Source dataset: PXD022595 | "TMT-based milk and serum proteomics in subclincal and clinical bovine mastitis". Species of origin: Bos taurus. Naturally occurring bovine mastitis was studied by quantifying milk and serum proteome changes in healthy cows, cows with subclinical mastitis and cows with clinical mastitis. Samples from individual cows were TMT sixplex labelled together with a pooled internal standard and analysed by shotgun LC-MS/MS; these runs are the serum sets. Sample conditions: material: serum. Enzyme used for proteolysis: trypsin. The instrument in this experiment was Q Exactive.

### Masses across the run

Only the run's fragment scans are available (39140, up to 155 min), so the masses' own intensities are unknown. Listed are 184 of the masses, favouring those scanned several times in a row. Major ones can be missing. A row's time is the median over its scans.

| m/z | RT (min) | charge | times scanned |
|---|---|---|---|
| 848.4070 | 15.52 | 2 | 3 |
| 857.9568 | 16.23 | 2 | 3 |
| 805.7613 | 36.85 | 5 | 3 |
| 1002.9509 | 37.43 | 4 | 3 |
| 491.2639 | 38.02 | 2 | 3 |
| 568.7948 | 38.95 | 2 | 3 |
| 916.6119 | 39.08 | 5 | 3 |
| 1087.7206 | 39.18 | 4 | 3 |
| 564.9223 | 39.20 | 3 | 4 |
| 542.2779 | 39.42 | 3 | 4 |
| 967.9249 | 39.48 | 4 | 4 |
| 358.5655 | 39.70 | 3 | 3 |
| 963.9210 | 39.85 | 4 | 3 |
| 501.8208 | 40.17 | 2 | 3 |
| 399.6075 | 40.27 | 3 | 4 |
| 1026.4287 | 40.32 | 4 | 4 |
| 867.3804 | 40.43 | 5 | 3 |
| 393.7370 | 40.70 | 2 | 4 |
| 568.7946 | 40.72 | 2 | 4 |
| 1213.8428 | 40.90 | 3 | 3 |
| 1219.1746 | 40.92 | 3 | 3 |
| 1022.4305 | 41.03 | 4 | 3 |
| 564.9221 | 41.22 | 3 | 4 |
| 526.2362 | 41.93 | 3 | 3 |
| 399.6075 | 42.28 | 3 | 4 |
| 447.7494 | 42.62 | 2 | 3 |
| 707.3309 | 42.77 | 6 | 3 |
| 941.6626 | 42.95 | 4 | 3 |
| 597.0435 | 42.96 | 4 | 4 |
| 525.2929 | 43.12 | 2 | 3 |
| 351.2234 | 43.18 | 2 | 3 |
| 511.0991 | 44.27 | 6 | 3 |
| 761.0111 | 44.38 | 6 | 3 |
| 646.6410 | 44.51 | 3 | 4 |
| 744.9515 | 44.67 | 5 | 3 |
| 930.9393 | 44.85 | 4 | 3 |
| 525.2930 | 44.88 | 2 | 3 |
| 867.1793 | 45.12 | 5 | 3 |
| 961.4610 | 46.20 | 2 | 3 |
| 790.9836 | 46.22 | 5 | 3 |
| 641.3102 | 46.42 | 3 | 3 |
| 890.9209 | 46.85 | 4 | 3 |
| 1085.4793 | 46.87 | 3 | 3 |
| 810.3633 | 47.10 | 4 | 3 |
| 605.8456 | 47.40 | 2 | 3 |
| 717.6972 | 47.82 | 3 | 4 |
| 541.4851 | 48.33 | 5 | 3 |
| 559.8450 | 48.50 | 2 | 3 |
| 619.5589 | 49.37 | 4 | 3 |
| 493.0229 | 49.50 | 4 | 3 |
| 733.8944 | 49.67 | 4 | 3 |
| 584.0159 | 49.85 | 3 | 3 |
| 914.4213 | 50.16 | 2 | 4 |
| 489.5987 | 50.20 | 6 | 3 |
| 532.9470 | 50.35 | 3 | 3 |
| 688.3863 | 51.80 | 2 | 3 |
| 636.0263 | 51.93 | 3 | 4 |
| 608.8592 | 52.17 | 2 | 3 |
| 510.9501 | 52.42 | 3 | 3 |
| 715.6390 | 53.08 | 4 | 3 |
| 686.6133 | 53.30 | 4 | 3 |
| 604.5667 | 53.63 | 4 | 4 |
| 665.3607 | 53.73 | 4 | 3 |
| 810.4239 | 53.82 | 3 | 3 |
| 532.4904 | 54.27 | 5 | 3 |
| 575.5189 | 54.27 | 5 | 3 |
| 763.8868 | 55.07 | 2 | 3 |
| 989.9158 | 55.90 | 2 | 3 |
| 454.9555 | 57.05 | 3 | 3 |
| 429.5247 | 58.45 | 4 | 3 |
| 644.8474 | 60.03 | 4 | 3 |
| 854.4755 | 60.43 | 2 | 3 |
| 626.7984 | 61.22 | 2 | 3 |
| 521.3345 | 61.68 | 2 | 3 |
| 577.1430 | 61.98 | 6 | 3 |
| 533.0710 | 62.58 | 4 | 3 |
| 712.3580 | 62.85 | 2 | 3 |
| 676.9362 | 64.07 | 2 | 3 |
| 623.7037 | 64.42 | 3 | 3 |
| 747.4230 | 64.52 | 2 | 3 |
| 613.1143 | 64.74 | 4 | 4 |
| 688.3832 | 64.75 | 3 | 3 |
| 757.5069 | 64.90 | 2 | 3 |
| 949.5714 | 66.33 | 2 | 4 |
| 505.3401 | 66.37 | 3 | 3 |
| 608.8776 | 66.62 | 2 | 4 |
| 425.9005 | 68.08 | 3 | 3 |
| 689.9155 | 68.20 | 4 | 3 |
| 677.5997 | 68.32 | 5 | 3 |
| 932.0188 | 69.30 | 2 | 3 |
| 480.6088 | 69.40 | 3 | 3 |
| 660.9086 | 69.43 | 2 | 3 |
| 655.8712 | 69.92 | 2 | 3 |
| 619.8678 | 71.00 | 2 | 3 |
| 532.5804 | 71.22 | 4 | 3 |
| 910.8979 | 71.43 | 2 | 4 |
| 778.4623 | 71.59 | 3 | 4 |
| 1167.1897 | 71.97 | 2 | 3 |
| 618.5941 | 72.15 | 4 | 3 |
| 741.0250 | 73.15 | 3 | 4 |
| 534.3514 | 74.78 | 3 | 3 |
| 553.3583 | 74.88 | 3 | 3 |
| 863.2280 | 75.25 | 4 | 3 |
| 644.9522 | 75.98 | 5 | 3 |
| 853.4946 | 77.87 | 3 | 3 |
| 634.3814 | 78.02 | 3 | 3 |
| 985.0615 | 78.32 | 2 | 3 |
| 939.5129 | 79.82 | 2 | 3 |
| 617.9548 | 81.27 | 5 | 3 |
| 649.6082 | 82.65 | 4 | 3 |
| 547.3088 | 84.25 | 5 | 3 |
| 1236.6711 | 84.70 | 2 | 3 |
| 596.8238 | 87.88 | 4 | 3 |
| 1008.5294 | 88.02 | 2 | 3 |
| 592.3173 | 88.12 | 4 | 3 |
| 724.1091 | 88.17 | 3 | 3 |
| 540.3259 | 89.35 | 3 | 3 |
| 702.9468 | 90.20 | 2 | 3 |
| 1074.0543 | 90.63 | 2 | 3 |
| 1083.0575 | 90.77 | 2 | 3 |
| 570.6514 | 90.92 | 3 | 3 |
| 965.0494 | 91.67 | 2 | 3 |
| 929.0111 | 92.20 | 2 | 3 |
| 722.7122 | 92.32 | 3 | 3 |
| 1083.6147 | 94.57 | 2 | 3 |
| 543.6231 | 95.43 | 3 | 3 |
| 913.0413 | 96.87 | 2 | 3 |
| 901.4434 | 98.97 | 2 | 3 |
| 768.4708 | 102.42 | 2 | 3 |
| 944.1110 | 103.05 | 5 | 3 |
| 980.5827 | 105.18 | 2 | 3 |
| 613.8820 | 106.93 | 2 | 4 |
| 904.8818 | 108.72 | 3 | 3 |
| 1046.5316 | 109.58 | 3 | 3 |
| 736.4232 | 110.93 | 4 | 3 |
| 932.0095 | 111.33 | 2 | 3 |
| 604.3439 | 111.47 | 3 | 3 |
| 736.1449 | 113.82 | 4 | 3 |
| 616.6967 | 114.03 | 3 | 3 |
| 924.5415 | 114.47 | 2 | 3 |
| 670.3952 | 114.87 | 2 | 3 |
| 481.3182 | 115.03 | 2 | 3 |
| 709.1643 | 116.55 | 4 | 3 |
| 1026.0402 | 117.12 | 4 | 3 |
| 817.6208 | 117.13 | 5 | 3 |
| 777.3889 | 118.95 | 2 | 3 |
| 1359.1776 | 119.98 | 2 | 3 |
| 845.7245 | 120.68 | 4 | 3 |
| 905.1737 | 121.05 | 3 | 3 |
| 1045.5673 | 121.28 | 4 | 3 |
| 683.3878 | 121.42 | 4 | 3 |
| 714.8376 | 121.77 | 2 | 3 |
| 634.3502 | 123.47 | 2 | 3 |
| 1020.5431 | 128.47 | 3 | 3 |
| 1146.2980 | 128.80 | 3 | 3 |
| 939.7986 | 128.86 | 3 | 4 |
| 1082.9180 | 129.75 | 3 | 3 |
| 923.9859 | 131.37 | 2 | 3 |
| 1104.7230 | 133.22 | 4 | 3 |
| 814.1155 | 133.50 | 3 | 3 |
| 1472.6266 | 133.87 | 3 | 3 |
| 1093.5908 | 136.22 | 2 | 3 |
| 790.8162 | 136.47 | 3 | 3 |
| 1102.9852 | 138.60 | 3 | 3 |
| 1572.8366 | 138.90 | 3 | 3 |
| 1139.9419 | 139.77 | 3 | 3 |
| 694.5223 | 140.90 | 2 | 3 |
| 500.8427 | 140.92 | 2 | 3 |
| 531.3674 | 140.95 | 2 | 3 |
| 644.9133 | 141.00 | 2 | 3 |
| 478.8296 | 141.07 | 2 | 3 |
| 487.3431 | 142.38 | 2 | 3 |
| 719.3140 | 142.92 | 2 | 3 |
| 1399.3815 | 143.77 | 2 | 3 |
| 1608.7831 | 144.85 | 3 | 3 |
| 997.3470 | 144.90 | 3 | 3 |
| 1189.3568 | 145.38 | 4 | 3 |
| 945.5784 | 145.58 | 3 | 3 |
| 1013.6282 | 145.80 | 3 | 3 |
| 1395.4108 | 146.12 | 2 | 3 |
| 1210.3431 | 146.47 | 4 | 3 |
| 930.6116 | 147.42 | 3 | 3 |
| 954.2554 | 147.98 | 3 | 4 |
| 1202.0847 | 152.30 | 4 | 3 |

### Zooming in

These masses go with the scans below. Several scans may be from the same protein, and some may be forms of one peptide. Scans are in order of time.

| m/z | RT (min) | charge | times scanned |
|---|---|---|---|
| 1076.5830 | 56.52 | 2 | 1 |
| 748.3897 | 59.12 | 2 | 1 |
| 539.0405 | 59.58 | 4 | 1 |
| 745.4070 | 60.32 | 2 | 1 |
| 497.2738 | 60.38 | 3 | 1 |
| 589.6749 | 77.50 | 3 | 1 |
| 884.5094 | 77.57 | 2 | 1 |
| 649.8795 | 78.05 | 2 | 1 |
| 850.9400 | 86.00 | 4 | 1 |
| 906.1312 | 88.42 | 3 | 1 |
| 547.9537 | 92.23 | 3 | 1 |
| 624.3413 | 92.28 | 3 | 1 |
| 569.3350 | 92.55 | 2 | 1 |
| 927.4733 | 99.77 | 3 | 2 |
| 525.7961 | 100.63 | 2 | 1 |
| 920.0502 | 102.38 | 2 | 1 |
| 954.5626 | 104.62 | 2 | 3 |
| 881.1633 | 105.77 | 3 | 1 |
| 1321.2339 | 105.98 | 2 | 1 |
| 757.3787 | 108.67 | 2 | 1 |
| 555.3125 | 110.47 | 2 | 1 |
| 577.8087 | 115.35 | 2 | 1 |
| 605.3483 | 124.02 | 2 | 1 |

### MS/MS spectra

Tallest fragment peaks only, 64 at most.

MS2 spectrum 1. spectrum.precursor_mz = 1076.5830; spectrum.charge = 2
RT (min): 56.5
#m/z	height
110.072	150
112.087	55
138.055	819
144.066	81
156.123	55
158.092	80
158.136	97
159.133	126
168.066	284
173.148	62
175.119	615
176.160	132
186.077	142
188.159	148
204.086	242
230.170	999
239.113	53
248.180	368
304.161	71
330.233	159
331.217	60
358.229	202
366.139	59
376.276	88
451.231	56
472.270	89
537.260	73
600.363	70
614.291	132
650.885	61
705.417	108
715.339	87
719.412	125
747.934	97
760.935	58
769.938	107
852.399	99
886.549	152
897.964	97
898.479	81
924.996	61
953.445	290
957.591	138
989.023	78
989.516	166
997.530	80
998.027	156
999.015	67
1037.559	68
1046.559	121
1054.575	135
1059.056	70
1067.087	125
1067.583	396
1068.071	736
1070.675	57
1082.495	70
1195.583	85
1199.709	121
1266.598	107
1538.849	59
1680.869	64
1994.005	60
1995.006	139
Suggested sequence: [+229.1629]-QNGK[+229.1629]ALETHTYFER (0.99)
From: Ig mu chain C region (A0A3Q1M032)
What each peak is: imm. H = 110.072, imm. R-NH3 = 112.087, y1-NH3 = 158.092, y1 = 175.119, whole tag = 230.170, internal TH = 239.113, y2 = 304.161, a1 = 330.233, b1 = 358.229, y3 = 451.231, b2 = 472.270, b7 2+ = 600.363, y4 = 614.291, b8 2+ = 650.885, y5 = 715.339, b9 2+ = 719.412, b10-H2O 2+ = 760.935, b10 2+ = 769.938, y6 = 852.399, b4 = 886.549, y13 2+ = 897.964, b12 2+ = 924.996, y7 = 953.445, b5 = 957.591, b13 2+ = 989.516, p-H2O 2+ = 1067.583, p-NH3 2+ = 1068.071, b6 = 1070.675, y8 = 1082.495, y9 = 1195.583, b7 = 1199.709, y10 = 1266.598, b10 = 1538.849, y12 = 1680.869

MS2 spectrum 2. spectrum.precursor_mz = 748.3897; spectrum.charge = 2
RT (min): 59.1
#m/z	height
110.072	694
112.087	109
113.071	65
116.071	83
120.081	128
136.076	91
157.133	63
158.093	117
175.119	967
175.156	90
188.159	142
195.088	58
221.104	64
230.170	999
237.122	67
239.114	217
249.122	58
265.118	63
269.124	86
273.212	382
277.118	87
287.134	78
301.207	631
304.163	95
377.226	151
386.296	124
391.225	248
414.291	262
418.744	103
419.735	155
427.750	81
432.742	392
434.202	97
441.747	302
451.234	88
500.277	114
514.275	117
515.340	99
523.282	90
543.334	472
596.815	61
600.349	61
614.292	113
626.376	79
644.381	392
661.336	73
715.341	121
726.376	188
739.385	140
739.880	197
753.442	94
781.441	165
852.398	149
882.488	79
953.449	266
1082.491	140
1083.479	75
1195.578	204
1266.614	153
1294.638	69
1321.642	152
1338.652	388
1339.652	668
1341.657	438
Relative to scan 1, this peptide measures about 656.39 Da lighter. Shared peaks include scan 1's y2, y3, y4, y5, y6, y7, y8 and y9. Shifted by that mass, divided by the ion's charge: scan 1's b5 to 301.207 (b1 here), b6 to 414.291 (b2 here), b7 to 543.334 (b3 here), b9 2+ to 391.225 (b5 2+ here), b10 2+ to 441.747 (b6 2+ here).
Suggested sequence: [+229.1629]-ALETHTYFER (0.99)
From: Ig mu chain C region (A0A3Q1M032)
What each peak is: imm. H = 110.072, imm. R-NH3 = 112.087, imm. F = 120.081, imm. Y = 136.076, y1-NH3 = 158.093, y1 = 175.119, internal TH-H2O = 221.104, whole tag = 230.170, internal TY-CO = 237.122, internal TH = 239.114, internal FE-CO = 249.122, internal TY = 265.118, a1 = 273.212, internal FE = 277.118, y2-NH3 = 287.134, b1 = 301.207, y2 = 304.163, a2 = 386.296, b5 2+ = 391.225, b2 = 414.291, b6-H2O 2+ = 432.742, y3-NH3 = 434.202, b6 2+ = 441.747, y3 = 451.234, b7-H2O 2+ = 514.275, a3 = 515.340, b7 2+ = 523.282, b3 = 543.334, b8 2+ = 596.815, y4 = 614.292, b4-H2O = 626.376, b4 = 644.381, b9 2+ = 661.336, y5 = 715.341, p-H2O 2+ = 739.385, p-NH3 2+ = 739.880, a5 = 753.442, b5 = 781.441, y6 = 852.398, b6 = 882.488, y7 = 953.449, y8 = 1082.491, y9 = 1195.578

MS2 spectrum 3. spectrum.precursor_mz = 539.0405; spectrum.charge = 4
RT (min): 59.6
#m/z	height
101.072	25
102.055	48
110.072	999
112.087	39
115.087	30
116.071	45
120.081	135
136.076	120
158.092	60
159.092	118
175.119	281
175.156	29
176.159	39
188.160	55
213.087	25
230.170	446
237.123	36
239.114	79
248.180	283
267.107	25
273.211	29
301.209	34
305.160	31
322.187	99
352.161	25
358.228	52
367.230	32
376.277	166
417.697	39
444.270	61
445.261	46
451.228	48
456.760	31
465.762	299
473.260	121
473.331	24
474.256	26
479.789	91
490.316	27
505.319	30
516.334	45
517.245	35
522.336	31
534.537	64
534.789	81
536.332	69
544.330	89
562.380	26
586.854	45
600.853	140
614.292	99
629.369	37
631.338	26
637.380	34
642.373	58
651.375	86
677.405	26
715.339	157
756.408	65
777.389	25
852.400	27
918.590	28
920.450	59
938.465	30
Relative to scan 1, this peptide measures about 0.98 Da heavier. The peaks in common include scan 1's b1, y1, y3, y4, y5 and y6. Moved by the same mass, divided by the ion's charge: scan 1's b2 to 473.260, b7 2+ to 600.853, b8 2+ to 651.375.
Suggested sequence: [+229.1629]-QN[+0.9840]GK[+229.1629]ALETHTYFER (0.95)
From: Ig mu chain C region (A0A3Q1M032)
What each peak is: imm. Q = 101.072, imm. E = 102.055, imm. H = 110.072, imm. R-NH3 = 112.087, imm. F = 120.081, imm. Y = 136.076, y1-NH3 = 158.092, y1 = 175.119, whole tag = 230.170, internal TH = 239.114, b1 = 358.228, y6-H2O 2+ = 417.697, b4 2+ = 444.270, a2 = 445.261, y3 = 451.228, b2 = 473.260, b5 2+ = 479.789, p-H2O 4+ = 534.537, p-H2O 4+ isotope = 534.789, b6 2+ = 536.332, b7 2+ = 600.853, y4 = 614.292, b8-H2O 2+ = 642.373, b8 2+ = 651.375, y5 = 715.339, y6 = 852.400

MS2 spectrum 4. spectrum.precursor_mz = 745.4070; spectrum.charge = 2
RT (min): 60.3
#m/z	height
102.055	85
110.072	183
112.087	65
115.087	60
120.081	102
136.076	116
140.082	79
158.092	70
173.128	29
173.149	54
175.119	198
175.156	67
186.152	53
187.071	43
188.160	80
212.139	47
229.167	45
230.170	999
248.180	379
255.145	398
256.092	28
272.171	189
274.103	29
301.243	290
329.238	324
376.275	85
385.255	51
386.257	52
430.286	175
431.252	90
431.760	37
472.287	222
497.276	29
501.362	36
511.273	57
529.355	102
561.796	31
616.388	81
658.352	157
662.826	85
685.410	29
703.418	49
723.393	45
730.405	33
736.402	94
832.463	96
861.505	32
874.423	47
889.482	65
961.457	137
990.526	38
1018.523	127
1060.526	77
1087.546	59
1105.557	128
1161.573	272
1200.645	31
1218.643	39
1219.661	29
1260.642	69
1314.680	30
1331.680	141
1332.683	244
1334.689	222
Suggested sequence: [+229.1629]-VTVSSEGESLPR (0.99)
From: a variant or close relative of Ig mu chain C region (A0A3Q1M032)
What each peak is: imm. E = 102.055, imm. R-NH3 = 112.087, y1-NH3 = 158.092, y1 = 175.119, internal EG = 187.071, whole tag = 230.170, y2-NH3 = 255.145, internal SEG-H2O = 256.092, y2 = 272.171, internal SEG = 274.103, a1 = 301.243, b1 = 329.238, y3 = 385.255, b2 = 430.286, y4 = 472.287, a3 = 501.362, b3 = 529.355, b4 = 616.388, y6 = 658.352, b5-H2O = 685.410, b5 = 703.418, p-H2O 2+ = 736.402, b6 = 832.463, y8 = 874.423, b7 = 889.482, y9 = 961.457, a8 = 990.526, b8 = 1018.523, y10 = 1060.526, b9-H2O = 1087.546, b9 = 1105.557, y11 = 1161.573, b10 = 1218.643

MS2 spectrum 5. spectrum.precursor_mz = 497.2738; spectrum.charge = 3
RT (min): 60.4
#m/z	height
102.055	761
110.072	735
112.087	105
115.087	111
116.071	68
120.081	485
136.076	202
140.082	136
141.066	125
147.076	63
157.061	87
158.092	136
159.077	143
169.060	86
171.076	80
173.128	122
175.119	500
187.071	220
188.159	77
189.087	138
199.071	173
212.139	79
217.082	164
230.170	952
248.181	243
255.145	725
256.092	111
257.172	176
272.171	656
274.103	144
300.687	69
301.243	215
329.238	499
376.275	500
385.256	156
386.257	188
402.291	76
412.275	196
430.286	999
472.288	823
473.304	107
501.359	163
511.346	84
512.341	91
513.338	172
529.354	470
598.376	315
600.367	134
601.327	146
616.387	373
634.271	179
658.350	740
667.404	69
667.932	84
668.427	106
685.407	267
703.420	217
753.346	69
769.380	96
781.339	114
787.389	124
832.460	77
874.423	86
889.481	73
The same neutral mass as scan 4, in a different charge state and at about the same time. Shared peaks include that scan's b6, b7, y1, y2, y3, y4, y6 and y8.
Suggested sequence: [+229.1629]-VTVSSEGESLPR (0.99)
From: a variant or close relative of Ig mu chain C region (A0A3Q1M032)
What each peak is: imm. E = 102.055, imm. R-NH3 = 112.087, y1-NH3 = 158.092, internal EG-CO = 159.077, internal EG-H2O = 169.060, y1 = 175.119, internal EG = 187.071, internal SE-CO = 189.087, internal SE-H2O = 199.071, internal SE = 217.082, whole tag = 230.170, y2-NH3 = 255.145, internal SEG-H2O = 256.092, y2 = 272.171, internal SEG = 274.103, a1 = 301.243, b1 = 329.238, y3 = 385.256, a2 = 402.291, b2-H2O = 412.275, b2 = 430.286, y4 = 472.288, a3 = 501.359, b3-H2O = 511.346, b3 = 529.354, b4-H2O = 598.376, y5 = 601.327, b4 = 616.387, y6 = 658.350, b5-H2O = 685.407, b5 = 703.420, y7-H2O = 769.380, y7 = 787.389, b6 = 832.460, y8 = 874.423, b7 = 889.481

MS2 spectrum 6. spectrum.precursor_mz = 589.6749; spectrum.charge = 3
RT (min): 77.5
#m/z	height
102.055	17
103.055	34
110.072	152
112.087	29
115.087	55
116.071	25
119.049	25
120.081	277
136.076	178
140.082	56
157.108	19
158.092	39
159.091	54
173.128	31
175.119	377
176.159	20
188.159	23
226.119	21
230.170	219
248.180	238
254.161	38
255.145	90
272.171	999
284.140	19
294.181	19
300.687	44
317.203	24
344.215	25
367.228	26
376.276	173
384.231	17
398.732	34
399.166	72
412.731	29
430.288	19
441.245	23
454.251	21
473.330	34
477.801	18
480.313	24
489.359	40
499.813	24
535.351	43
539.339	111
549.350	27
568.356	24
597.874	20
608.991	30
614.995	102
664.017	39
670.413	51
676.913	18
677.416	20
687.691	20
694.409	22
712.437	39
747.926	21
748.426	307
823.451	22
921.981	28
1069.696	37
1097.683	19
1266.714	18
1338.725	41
Suggested sequence: [+229.1629]-SLTRPLTVPWDPR (0.99)
From: Zinc-alpha-2-glycoprotein (AZGP1, Q3ZCH5)
What each peak is: imm. R-NH3 = 112.087, y1-H2O = 157.108, y1-NH3 = 158.092, imm. W = 159.091, y1 = 175.119, whole tag = 230.170, y2-H2O = 254.161, y2-NH3 = 255.145, y2 = 272.171, internal PW = 284.140, b1 = 317.203, b5-NH3 2+ = 384.231, internal PWD = 399.166, b2 = 430.288, b7 2+ = 499.813, b8 2+ = 549.350, b9 2+ = 597.874, b4-NH3 = 670.413, b11 2+ = 748.426, a8 = 1069.696, b8 = 1097.683

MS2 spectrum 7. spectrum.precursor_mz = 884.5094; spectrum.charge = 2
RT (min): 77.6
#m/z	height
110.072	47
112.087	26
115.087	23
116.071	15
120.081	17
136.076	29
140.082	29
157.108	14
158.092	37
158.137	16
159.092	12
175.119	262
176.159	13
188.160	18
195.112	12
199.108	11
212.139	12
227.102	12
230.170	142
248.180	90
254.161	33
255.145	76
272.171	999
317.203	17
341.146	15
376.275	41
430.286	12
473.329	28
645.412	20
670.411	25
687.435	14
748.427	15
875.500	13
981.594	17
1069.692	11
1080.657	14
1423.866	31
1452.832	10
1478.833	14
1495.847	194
Suggested sequence: [+229.1629]-SLTRPLTVPWDPR with an M+1 precursor (0.85)
From: Zinc-alpha-2-glycoprotein (AZGP1, Q3ZCH5)
What each peak is: imm. R-NH3 = 112.087, y1-H2O = 157.108, y1-NH3 = 158.092, imm. W = 159.092, y1 = 175.119, whole tag = 230.170, y2-H2O = 254.161, y2-NH3 = 255.145, y2 = 272.171, b1 = 317.203, b2 = 430.286, b4-NH3 = 670.411, b4 = 687.435, b11 2+ = 748.427, p-NH3 2+ = 875.500, b7-NH3 = 981.594, b8-NH3 = 1080.657, b11-NH3 = 1478.833, b11 = 1495.847

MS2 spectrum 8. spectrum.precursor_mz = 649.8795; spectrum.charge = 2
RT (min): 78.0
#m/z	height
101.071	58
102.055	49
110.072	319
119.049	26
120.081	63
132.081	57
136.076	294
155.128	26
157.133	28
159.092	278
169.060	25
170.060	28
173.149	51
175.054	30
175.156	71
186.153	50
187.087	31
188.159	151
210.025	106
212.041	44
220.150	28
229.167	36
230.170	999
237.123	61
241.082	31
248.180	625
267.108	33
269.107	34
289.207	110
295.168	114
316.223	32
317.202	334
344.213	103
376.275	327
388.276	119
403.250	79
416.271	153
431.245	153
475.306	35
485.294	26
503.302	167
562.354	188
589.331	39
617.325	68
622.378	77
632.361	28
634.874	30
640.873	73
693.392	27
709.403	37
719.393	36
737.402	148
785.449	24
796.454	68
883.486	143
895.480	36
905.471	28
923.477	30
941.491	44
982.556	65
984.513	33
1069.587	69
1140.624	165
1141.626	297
Suggested sequence: [+229.1629]-SVSFSWK[+229.1629] (0.95)
From: Ig mu chain C region (A0A3Q1M032)
What each peak is: imm. F = 120.081, imm. W = 159.092, whole tag = 230.170, a1 = 289.207, b1 = 317.202, y1 = 376.275, a2 = 388.276, b2 = 416.271, a3 = 475.306, b3-H2O = 485.294, b3 = 503.302, y2 = 562.354, b4-H2O = 632.361, p-H2O 2+ = 640.873, a5 = 709.403, b5-H2O = 719.393, b5 = 737.402, y4 = 796.454, y5 = 883.486, b6-H2O = 905.471, b6 = 923.477, y6 = 982.556

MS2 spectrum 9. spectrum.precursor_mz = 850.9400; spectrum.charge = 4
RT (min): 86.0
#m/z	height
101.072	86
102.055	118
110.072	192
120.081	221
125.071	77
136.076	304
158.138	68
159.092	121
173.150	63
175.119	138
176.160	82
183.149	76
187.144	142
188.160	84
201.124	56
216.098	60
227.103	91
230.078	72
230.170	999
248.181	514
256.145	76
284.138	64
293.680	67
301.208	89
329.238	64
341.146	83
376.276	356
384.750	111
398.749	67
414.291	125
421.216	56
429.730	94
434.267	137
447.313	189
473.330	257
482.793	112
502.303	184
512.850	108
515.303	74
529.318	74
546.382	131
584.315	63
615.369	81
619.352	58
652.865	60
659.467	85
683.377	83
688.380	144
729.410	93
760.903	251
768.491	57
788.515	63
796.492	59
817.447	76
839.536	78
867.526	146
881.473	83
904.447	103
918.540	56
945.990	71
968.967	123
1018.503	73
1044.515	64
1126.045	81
Suggested sequence: [+229.1629]-RAEPLAPWSQVEGMEDWEK[+229.1629]ESALQR (0.90)
From: Zinc-alpha-2-glycoprotein (AZGP1, Q3ZCH5)
What each peak is: imm. Q = 101.072, imm. E = 102.055, imm. W = 159.092, y1 = 175.119, whole tag = 230.170, b3 2+ = 293.680, b5 2+ = 398.749, b6 2+ = 434.267, b7 2+ = 482.793, b9 2+ = 619.352, b10 2+ = 683.377, y9 2+ = 688.380, a5 = 768.491, b5 = 796.492, a6 = 839.536, b6 = 867.526, y13 2+ = 904.447, y14 2+ = 968.967, y15 2+ = 1018.503, y17 2+ = 1126.045

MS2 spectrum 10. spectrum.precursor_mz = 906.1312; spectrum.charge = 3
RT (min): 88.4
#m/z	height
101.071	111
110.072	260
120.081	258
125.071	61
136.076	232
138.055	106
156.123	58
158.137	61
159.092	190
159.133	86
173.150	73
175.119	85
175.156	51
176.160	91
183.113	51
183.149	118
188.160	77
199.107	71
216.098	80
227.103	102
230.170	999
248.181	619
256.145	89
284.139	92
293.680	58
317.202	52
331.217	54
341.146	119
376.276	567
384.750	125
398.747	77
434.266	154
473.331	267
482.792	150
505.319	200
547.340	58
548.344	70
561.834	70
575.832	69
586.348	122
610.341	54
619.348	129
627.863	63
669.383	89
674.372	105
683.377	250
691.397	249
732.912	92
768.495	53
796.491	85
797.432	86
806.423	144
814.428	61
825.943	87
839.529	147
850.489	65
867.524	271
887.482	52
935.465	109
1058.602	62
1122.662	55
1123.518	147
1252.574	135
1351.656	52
Compared with scan 9, the neutral mass is about 684.36 Da lighter. Shared peaks include scan 9's b3 2+, b5, b5 2+, b6, b6 2+, b7 2+, b9 2+ and b10 2+.
Suggested sequence: [+229.1629]-RAEPLAPWSQVEGMEDWEK[+229.1629] (0.99)
From: Zinc-alpha-2-glycoprotein (AZGP1, Q3ZCH5)
What each peak is: imm. Q = 101.071, imm. W = 159.092, internal EP-CO = 199.107, internal SQ = 216.098, internal EP = 227.103, whole tag = 230.170, internal PW-CO = 256.145, internal PW = 284.139, b3 2+ = 293.680, y1 = 376.276, b5 2+ = 398.747, b6 2+ = 434.266, b7 2+ = 482.792, y2 = 505.319, b8 2+ = 575.832, b3 = 586.348, b9-H2O 2+ = 610.341, b9 2+ = 619.348, y3-NH3 = 674.372, b10 2+ = 683.377, y3 = 691.397, b11 2+ = 732.912, a5 = 768.495, b5 = 796.491, b12 2+ = 797.432, y4 = 806.423, b13 2+ = 825.943, a6 = 839.529, b6 = 867.524, y5 = 935.465, y8 = 1252.574

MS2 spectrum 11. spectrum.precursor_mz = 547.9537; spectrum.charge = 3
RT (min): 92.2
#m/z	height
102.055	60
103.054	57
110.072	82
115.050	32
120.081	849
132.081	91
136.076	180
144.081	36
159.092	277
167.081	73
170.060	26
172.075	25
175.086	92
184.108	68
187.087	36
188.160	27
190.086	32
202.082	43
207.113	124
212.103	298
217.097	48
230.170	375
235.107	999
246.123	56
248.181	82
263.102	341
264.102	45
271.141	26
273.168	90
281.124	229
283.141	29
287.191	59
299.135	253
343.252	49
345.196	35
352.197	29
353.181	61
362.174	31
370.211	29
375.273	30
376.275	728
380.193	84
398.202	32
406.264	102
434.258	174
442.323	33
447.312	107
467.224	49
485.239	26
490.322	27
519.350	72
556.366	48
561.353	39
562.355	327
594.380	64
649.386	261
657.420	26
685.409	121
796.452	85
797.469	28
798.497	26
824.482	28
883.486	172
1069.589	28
Against scan 8, the neutral mass is about 343.09 Da heavier. Shared peaks include scan 8's y1, y2, y4 and y5.
Suggested sequence: DFVPNSVSFSWK[+229.1629] (0.99)
From: Ig mu chain C region (A0A3Q1M032)
What each peak is: imm. F = 120.081, imm. W = 159.092, internal PN-CO = 184.108, internal NS = 202.082, internal PN = 212.103, whole tag = 230.170, a2 = 235.107, b2 = 263.102, y2-NH3 2+ = 273.168, internal PNS-H2O = 281.124, internal PNS = 299.135, b3 = 362.174, y1 = 376.275, internal VPNS = 398.202, y2 = 562.355, y3 = 649.386, y4 = 796.452, y5 = 883.486, y7 = 1069.589

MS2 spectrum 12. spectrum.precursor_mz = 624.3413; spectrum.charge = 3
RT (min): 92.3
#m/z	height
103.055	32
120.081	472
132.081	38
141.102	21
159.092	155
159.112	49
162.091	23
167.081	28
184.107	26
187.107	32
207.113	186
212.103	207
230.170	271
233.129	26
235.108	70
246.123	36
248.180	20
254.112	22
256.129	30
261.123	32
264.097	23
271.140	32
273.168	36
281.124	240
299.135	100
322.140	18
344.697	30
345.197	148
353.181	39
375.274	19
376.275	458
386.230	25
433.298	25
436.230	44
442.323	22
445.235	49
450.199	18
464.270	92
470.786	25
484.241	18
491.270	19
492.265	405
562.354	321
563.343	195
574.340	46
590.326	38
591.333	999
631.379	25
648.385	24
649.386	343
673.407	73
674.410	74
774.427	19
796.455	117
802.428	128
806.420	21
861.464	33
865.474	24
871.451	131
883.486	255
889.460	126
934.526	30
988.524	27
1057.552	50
Compared with scan 11, this peptide measures about 229.16 Da heavier. The peaks in common include that scan's y1, y2, y3, y4 and y5. Shifted by that mass: scan 11's b2 to 492.265, b3 to 591.333.
Suggested sequence: [+229.1629]-DFVPNSVSFSWK[+229.1629] (0.99)
From: Ig mu chain C region (A0A3Q1M032)
What each peak is: imm. F = 120.081, imm. W = 159.092, internal SV-CO = 159.112, internal PN-CO = 184.107, internal SV = 187.107, internal SF-CO = 207.113, internal PN = 212.103, whole tag = 230.170, internal SF = 235.108, y2-NH3 2+ = 273.168, internal PNS-H2O = 281.124, internal PNS = 299.135, internal SFS = 322.140, b1 = 345.197, y1 = 376.275, a2 = 464.270, b2 = 492.265, y2 = 562.354, a3 = 563.343, b3 = 591.333, y3-H2O = 631.379, y3 = 649.386, y4 = 796.455, b5 = 802.428, a6 = 861.464, y5-H2O = 865.474, b6-H2O = 871.451, y5 = 883.486, b6 = 889.460, b7 = 988.524, b8-H2O = 1057.552

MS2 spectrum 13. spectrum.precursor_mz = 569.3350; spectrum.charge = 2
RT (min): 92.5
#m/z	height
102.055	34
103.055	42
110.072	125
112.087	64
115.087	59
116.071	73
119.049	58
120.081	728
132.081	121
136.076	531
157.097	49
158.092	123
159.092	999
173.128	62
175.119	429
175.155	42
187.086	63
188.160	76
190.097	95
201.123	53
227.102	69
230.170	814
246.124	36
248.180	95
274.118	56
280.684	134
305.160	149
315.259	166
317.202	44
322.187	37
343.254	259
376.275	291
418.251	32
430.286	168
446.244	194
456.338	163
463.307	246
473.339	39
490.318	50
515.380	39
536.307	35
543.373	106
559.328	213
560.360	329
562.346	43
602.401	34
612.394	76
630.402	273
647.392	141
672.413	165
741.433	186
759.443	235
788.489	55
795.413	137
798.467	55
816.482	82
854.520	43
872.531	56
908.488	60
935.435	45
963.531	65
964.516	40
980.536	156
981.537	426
Suggested sequence: [+229.1629]-ISLSWFR (0.99)
From: Ig mu chain C region (A0A3Q1M032)
What each peak is: imm. R-NH3 = 112.087, imm. F = 120.081, y1-NH3 = 158.092, imm. W = 159.092, y1 = 175.119, whole tag = 230.170, y2-NH3 = 305.160, a1 = 315.259, y2 = 322.187, b1 = 343.254, b2 = 430.286, a3 = 515.380, b3 = 543.373, b4-H2O = 612.394, b4 = 630.402, a5 = 788.489, y6 = 795.413, b5-H2O = 798.467, b5 = 816.482

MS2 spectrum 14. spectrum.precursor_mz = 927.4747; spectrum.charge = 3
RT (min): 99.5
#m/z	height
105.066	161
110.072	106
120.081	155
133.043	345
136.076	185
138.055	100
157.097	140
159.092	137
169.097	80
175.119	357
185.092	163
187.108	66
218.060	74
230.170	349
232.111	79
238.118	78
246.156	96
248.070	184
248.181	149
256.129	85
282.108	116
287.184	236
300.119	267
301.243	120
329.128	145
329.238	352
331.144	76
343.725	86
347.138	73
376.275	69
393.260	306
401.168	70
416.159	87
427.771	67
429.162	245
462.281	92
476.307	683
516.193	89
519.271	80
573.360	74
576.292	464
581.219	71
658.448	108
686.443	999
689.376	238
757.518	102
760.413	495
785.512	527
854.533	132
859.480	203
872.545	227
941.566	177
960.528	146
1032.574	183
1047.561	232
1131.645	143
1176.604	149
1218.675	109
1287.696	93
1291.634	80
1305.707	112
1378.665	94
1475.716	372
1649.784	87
Suggested sequence: [+229.1629]-VFPLVSC[+57.0215]VSSPSDESTVALGC[+57.0215]LAR (0.99)
From: Ig mu chain C region (A0A3Q1M032)
What each peak is: imm. F = 120.081, imm. C(cam) = 133.043, internal SP-CO = 157.097, internal VS-H2O = 169.097, y1 = 175.119, internal SP = 185.092, internal VS = 187.108, internal GC[+57.0215] = 218.060, whole tag = 230.170, y2 = 246.156, internal SC[+57.0215] = 248.070, internal PSD-H2O = 282.108, internal PSD = 300.119, a1 = 301.243, internal VSC[+57.0215]-H2O = 329.128, b1 = 329.238, internal LGC[+57.0215] = 331.144, internal VSC[+57.0215] = 347.138, internal PSDE = 429.162, b2 = 476.307, internal PSDES = 516.193, y4 = 519.271, b3 = 573.360, y5 = 576.292, a4 = 658.448, b4 = 686.443, y6 = 689.376, a5 = 757.518, y7 = 760.413, b5 = 785.512, b6-H2O = 854.533, y8 = 859.480, b6 = 872.545, y9 = 960.528, b7 = 1032.574, y10 = 1047.561, b8 = 1131.645, y11 = 1176.604, b9 = 1218.675, b10-H2O = 1287.696, y12 = 1291.634, b10 = 1305.707, y13 = 1378.665, y14 = 1475.716, y16 = 1649.784

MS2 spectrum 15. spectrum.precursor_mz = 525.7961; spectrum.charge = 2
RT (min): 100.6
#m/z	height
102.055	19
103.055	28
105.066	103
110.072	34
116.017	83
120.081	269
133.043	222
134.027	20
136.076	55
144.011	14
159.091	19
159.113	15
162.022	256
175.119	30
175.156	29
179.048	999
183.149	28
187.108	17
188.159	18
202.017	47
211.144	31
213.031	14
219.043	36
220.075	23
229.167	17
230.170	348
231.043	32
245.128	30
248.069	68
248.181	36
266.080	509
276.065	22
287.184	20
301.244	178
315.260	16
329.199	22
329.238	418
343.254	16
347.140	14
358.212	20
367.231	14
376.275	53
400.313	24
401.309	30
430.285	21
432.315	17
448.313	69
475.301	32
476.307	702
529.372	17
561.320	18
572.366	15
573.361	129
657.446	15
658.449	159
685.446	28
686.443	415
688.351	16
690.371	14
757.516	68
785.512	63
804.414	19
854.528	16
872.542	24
Compared with scan 14, this peptide measures about 1729.82 Da lighter. Shared peaks include scan 14's b1, b2, b3, b4, b5 and b6.
Suggested sequence: [+229.1629]-VFPLVSC[+57.0215] (0.99)
From: Ig mu chain C region (A0A3Q1M032)
What each peak is: imm. F = 120.081, imm. C(cam) = 133.043, internal VS-CO = 159.113, y1 = 179.048, internal PL-CO = 183.149, internal VS = 187.108, internal PL = 211.144, whole tag = 230.170, internal FP = 245.128, y2-H2O = 248.069, y2 = 266.080, a1 = 301.244, b1 = 329.238, y3-H2O = 347.140, internal FPL = 358.212, a2 = 448.313, b2 = 476.307, b3 = 573.361, a4 = 658.449, b4 = 686.443, a5 = 757.516, b5 = 785.512, b6-H2O = 854.528, b6 = 872.542

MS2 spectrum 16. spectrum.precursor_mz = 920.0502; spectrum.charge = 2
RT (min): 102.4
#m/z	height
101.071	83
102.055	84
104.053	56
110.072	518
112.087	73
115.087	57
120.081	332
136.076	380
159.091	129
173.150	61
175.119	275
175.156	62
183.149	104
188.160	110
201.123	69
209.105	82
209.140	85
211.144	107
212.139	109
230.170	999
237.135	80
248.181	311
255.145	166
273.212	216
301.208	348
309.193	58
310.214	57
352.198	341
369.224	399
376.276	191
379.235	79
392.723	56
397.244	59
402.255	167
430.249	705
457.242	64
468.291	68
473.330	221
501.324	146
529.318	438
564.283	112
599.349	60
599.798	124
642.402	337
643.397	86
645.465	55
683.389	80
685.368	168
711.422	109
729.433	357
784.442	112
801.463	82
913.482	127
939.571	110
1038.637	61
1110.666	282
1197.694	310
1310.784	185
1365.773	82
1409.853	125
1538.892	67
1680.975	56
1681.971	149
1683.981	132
Suggested sequence: [+229.1629]-AEVLSPIVSVFVPPR (0.99)
From: a variant or close relative of Ig mu chain C region (A0A3Q1M032)
What each peak is: imm. E = 102.055, imm. R-NH3 = 112.087, imm. F = 120.081, y1 = 175.119, internal PI-CO = 183.149, internal LS = 201.123, internal PI = 211.144, whole tag = 230.170, y2-NH3 = 255.145, a1 = 273.212, b1 = 301.208, internal PIV = 310.214, y3-NH3 = 352.198, y3 = 369.224, y7-NH3 2+ = 392.723, internal VLSP = 397.244, a2 = 402.255, b2 = 430.249, y4 = 468.291, a3 = 501.324, b3 = 529.318, y11 2+ = 599.349, b4 = 642.402, b5-H2O = 711.422, b5 = 729.433, y7-NH3 = 784.442, y7 = 801.463, b7 = 939.571, b8 = 1038.637, y10 = 1110.666, y11 = 1197.694, y12 = 1310.784, y13 = 1409.853, y14 = 1538.892

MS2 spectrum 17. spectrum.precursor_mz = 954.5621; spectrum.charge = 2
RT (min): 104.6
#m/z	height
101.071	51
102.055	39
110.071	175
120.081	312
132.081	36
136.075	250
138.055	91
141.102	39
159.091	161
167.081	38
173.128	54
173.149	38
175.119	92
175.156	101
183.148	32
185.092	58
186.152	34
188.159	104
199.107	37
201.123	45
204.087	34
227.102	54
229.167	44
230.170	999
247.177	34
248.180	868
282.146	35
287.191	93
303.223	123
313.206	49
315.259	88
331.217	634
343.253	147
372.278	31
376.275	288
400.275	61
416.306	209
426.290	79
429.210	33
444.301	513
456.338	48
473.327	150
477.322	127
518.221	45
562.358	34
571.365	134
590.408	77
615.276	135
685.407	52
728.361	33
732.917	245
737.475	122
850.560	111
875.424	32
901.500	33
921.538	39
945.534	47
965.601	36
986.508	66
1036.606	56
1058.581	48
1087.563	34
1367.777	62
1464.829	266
Suggested sequence: [+229.1629]-TIPPSFADIFLTK[+229.1629] (0.99)
From: Ig mu chain C region (A0A3Q1M032)
What each peak is: imm. F = 120.081, internal PS-H2O = 167.081, internal PS = 185.092, whole tag = 230.170, internal PPS = 282.146, a1 = 303.223, b1 = 331.217, y1 = 376.275, a2 = 416.306, b2-H2O = 426.290, internal PPSF = 429.210, b2 = 444.301, y2 = 477.322, internal PSFAD = 518.221, y3 = 590.408, internal PPSFAD = 615.276, y11 2+ = 732.917, y4 = 737.475, y5 = 850.560, b8 = 1058.581, y10 = 1367.777, y11 = 1464.829

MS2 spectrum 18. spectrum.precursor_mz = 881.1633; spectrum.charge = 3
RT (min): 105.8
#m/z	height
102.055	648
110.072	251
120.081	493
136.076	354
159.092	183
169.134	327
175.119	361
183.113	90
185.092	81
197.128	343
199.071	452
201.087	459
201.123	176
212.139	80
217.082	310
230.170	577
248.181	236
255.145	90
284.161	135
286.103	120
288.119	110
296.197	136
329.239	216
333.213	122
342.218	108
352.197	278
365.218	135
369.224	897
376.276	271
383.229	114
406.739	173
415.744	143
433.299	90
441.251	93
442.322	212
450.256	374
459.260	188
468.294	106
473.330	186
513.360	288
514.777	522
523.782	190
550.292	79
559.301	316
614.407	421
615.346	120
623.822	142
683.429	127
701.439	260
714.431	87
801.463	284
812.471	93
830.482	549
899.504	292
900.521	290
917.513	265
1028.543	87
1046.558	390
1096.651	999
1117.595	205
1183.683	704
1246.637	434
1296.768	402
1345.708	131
Suggested sequence: [+229.1629]-VIATSESEAEVLSPVVSVFVPPR (0.99)
From: Ig mu chain C region (A0A3Q1M032)
What each peak is: imm. E = 102.055, imm. F = 120.081, internal PV-CO = 169.134, y1 = 175.119, internal LS-H2O = 183.113, internal SP = 185.092, internal PV = 197.128, internal SE-H2O = 199.071, internal EA = 201.087, internal LS = 201.123, internal SE = 217.082, whole tag = 230.170, y2-NH3 = 255.145, internal SPV = 284.161, internal SEA = 288.119, internal PVV = 296.197, b1 = 329.239, y3-NH3 = 352.197, y3 = 369.224, internal SPVV = 383.229, internal FVPP = 441.251, b2 = 442.322, y4 = 468.294, b3 = 513.360, b4 = 614.407, b5-H2O = 683.429, b5 = 701.439, y6 = 714.431, y7 = 801.463, b6-H2O = 812.471, b6 = 830.482, b7-H2O = 899.504, b7 = 917.513, b8-H2O = 1028.543, b8 = 1046.558, y10 = 1096.651, b9 = 1117.595, y11 = 1183.683, b10 = 1246.637, y12 = 1296.768, b11 = 1345.708

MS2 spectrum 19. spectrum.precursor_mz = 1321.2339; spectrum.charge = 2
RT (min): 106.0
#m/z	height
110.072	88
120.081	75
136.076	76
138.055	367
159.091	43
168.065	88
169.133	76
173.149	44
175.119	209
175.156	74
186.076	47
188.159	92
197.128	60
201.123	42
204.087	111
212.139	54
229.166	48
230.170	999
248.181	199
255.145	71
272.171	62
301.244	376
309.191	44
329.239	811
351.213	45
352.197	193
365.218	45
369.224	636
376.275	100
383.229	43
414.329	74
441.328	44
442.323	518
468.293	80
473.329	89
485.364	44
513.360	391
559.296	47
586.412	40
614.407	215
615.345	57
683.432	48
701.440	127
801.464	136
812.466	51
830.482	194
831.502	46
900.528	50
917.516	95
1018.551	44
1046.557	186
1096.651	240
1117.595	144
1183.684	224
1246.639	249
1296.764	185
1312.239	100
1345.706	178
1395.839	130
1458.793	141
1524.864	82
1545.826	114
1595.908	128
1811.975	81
Same neutral mass as scan 18, in a different charge state and at about the same time. Recurring here: that scan's b11, y1, y3, y4, y7, y10, y11 and y12.
Suggested sequence: [+229.1629]-VIATSESEAEVLSPVVSVFVPPR (0.99)
From: Ig mu chain C region (A0A3Q1M032)
What each peak is: imm. F = 120.081, internal PV-CO = 169.133, y1 = 175.119, internal PV = 197.128, internal LS = 201.123, whole tag = 230.170, y2-NH3 = 255.145, y2 = 272.171, a1 = 301.244, b1 = 329.239, y3-H2O = 351.213, y3-NH3 = 352.197, y3 = 369.224, internal SPVV = 383.229, a2 = 414.329, b2 = 442.323, y4 = 468.293, a3 = 485.364, b3 = 513.360, a4 = 586.412, b4 = 614.407, b5-H2O = 683.432, b5 = 701.440, y7 = 801.464, b6-H2O = 812.466, b6 = 830.482, y8 = 900.528, b7 = 917.516, b8 = 1046.557, y10 = 1096.651, b9 = 1117.595, y11 = 1183.684, b10 = 1246.639, y12 = 1296.764, p-H2O 2+ = 1312.239, b11 = 1345.706, y13 = 1395.839, b12 = 1458.793, b13 = 1545.826, y15 = 1595.908, y17 = 1811.975

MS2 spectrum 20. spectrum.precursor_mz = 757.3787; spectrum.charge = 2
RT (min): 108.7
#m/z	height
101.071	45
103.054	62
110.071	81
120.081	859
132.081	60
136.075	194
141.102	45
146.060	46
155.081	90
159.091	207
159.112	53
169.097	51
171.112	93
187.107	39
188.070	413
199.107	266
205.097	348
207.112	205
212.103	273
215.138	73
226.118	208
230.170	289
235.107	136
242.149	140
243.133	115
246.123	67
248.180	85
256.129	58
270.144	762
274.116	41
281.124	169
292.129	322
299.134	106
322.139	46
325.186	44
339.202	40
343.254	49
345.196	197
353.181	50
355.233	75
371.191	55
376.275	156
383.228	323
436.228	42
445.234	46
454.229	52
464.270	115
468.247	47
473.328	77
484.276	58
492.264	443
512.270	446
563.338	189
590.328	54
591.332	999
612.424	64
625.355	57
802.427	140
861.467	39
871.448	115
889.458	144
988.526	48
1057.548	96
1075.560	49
Against scan 12, the neutral mass is about 357.26 Da lighter. The peaks in common include that scan's b1, b2, b3, b5, b6 and b7. Shifted by that mass: that scan's y2 to 205.097 (y1 here), y3 to 292.129 (y2 here).
Suggested sequence: [+229.1629]-DFVPNSVSFSW (0.99)
From: Ig mu chain C region (A0A3Q1M032)
What each peak is: imm. F = 120.081, imm. W = 159.091, internal SV-CO = 159.112, internal SV-H2O = 169.097, internal SV = 187.107, y1 = 205.097, internal SF-CO = 207.112, internal PN = 212.103, whole tag = 230.170, internal SF = 235.107, y2-H2O = 274.116, internal PNS-H2O = 281.124, y2 = 292.129, internal PNS = 299.134, internal SFS = 322.139, b1 = 345.196, a2 = 464.270, b2 = 492.264, a3 = 563.338, b3 = 591.332, b5 = 802.427, a6 = 861.467, b6-H2O = 871.448, b6 = 889.458, b7 = 988.526, b8-H2O = 1057.548, b8 = 1075.560

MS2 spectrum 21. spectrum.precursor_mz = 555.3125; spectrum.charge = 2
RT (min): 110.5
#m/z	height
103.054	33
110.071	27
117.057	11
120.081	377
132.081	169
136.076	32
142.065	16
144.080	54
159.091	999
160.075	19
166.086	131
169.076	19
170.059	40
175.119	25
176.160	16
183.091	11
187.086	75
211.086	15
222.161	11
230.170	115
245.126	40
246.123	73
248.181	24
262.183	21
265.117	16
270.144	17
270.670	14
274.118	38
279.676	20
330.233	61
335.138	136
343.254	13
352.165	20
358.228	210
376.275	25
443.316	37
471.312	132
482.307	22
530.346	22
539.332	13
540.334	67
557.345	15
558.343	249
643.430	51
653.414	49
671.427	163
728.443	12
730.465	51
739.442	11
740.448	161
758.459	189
Suggested sequence: [+229.1629]-QISLSWF (0.99)
From: Ig mu chain C region (A0A3Q1M032)
What each peak is: imm. F = 120.081, imm. W = 159.091, y1 = 166.086, whole tag = 230.170, internal SW-CO = 246.123, internal SW = 274.118, a1 = 330.233, y2 = 352.165, b1 = 358.228, a2 = 443.316, b2 = 471.312, a3 = 530.346, b3-H2O = 540.334, b3 = 558.343, a4 = 643.430, b4-H2O = 653.414, b4 = 671.427, a5 = 730.465, b5-H2O = 740.448, b5 = 758.459

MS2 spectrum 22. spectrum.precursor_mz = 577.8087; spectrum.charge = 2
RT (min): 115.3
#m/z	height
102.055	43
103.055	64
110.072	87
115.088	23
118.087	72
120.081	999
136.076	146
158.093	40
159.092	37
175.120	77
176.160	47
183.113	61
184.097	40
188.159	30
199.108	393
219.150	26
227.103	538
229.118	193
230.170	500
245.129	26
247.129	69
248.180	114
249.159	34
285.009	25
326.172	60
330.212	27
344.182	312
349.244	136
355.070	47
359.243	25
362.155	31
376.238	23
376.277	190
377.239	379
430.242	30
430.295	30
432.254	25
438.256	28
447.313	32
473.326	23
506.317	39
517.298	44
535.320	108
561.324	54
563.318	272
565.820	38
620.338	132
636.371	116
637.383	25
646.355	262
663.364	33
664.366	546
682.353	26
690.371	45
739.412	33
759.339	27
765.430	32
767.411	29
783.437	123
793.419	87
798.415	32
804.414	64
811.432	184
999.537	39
Suggested sequence: [+229.1629]-FWTFPEV (0.99)
From: Ig mu chain C region (A0A3Q1M032)
What each peak is: imm. E = 102.055, y1 = 118.087, imm. F = 120.081, imm. W = 159.092, internal PE-CO = 199.108, internal PE = 227.103, y2-H2O = 229.118, whole tag = 230.170, internal FP = 245.129, y2 = 247.129, y3-H2O = 326.172, y3 = 344.182, a1 = 349.244, b1 = 377.239, a2 = 535.320, b2 = 563.318, a3 = 636.371, b3-H2O = 646.355, b3 = 664.366, a4 = 783.437, b4-H2O = 793.419, b4 = 811.432

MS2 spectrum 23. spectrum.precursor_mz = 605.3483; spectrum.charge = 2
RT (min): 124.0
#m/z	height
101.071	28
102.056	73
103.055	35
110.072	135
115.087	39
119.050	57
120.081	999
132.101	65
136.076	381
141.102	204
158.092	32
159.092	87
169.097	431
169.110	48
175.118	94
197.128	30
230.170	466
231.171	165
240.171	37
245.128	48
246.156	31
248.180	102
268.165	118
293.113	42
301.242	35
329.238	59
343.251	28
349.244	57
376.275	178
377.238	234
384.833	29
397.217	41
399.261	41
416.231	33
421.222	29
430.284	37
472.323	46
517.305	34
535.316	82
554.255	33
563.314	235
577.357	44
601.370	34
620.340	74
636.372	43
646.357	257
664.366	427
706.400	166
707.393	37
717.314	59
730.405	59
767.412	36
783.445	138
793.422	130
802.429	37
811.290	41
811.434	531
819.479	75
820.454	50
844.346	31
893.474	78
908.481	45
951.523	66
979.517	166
Suggested sequence: [+229.1629]-FWTFPAVL (0.99)
From: a variant or close relative of Ig mu chain C region (A0A3Q1M032)
What each peak is: imm. F = 120.081, y1 = 132.101, internal PA-CO = 141.102, imm. W = 159.092, internal PA = 169.097, whole tag = 230.170, y2 = 231.171, internal FP = 245.128, internal PAV = 268.165, a1 = 349.244, b1 = 377.238, y4 = 399.261, a2 = 535.316, b2 = 563.314, a3 = 636.372, b3-H2O = 646.357, b3 = 664.366, b4-H2O = 793.422, b4 = 811.434, b5 = 908.481, a6 = 951.523, b6 = 979.517

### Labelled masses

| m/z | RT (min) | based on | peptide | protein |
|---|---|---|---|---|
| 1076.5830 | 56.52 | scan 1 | [+229.1629]-QNGK[+229.1629]ALETHTYFER | Ig mu chain C region (A0A3Q1M032) |
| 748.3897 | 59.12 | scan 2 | [+229.1629]-ALETHTYFER | Ig mu chain C region (A0A3Q1M032) |
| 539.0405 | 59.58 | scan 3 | [+229.1629]-QN[+0.9840]GK[+229.1629]ALETHTYFER | Ig mu chain C region (A0A3Q1M032) |
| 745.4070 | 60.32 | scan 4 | [+229.1629]-VTVSSEGESLPR | a variant or close relative of Ig mu chain C region (A0A3Q1M032) |
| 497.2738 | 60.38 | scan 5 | [+229.1629]-VTVSSEGESLPR | a variant or close relative of Ig mu chain C region (A0A3Q1M032) |
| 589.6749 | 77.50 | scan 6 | [+229.1629]-SLTRPLTVPWDPR | AZGP1 |
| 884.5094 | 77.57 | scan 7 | [+229.1629]-SLTRPLTVPWDPR with an M+1 precursor | AZGP1 |
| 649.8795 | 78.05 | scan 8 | [+229.1629]-SVSFSWK[+229.1629] | Ig mu chain C region (A0A3Q1M032) |
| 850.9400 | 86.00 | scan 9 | [+229.1629]-RAEPLAPWSQVEGMEDWEK[+229.1629]ESALQR | AZGP1 |
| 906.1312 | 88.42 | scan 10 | [+229.1629]-RAEPLAPWSQVEGMEDWEK[+229.1629] | AZGP1 |
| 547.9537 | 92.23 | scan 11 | DFVPNSVSFSWK[+229.1629] | Ig mu chain C region (A0A3Q1M032) |
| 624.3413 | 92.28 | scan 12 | [+229.1629]-DFVPNSVSFSWK[+229.1629] | Ig mu chain C region (A0A3Q1M032) |
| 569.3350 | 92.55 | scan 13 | [+229.1629]-ISLSWFR | Ig mu chain C region (A0A3Q1M032) |
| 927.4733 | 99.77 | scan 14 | [+229.1629]-VFPLVSC[+57.0215]VSSPSDESTVALGC[+57.0215]LAR | Ig mu chain C region (A0A3Q1M032) |
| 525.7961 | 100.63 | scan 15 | [+229.1629]-VFPLVSC[+57.0215] | Ig mu chain C region (A0A3Q1M032) |
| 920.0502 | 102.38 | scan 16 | [+229.1629]-AEVLSPIVSVFVPPR | a variant or close relative of Ig mu chain C region (A0A3Q1M032) |
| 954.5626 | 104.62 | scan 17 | [+229.1629]-TIPPSFADIFLTK[+229.1629] | Ig mu chain C region (A0A3Q1M032) |
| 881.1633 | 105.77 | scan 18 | [+229.1629]-VIATSESEAEVLSPVVSVFVPPR | Ig mu chain C region (A0A3Q1M032) |
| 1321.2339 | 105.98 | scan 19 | [+229.1629]-VIATSESEAEVLSPVVSVFVPPR | Ig mu chain C region (A0A3Q1M032) |
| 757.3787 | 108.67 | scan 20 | [+229.1629]-DFVPNSVSFSW | Ig mu chain C region (A0A3Q1M032) |
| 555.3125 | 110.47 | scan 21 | [+229.1629]-QISLSWF | Ig mu chain C region (A0A3Q1M032) |
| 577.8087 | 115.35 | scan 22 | [+229.1629]-FWTFPEV | Ig mu chain C region (A0A3Q1M032) |
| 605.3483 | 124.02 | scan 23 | [+229.1629]-FWTFPAVL | a variant or close relative of Ig mu chain C region (A0A3Q1M032) |

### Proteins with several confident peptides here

- Scans 1, 2, 3, 4, 5, 8, 11, 12, 13, 14, 15, 16, 17, 18, 19, 20, 21, 22 and 23: 15 peptides of Ig mu chain C region (A0A3Q1M032) or of its close relatives.
- Scans 6, 7, 9 and 10: 3 peptides of Zinc-alpha-2-glycoprotein (AZGP1, Q3ZCH5). These scans cover residues 64-88 and 283-295 of its 299 residues.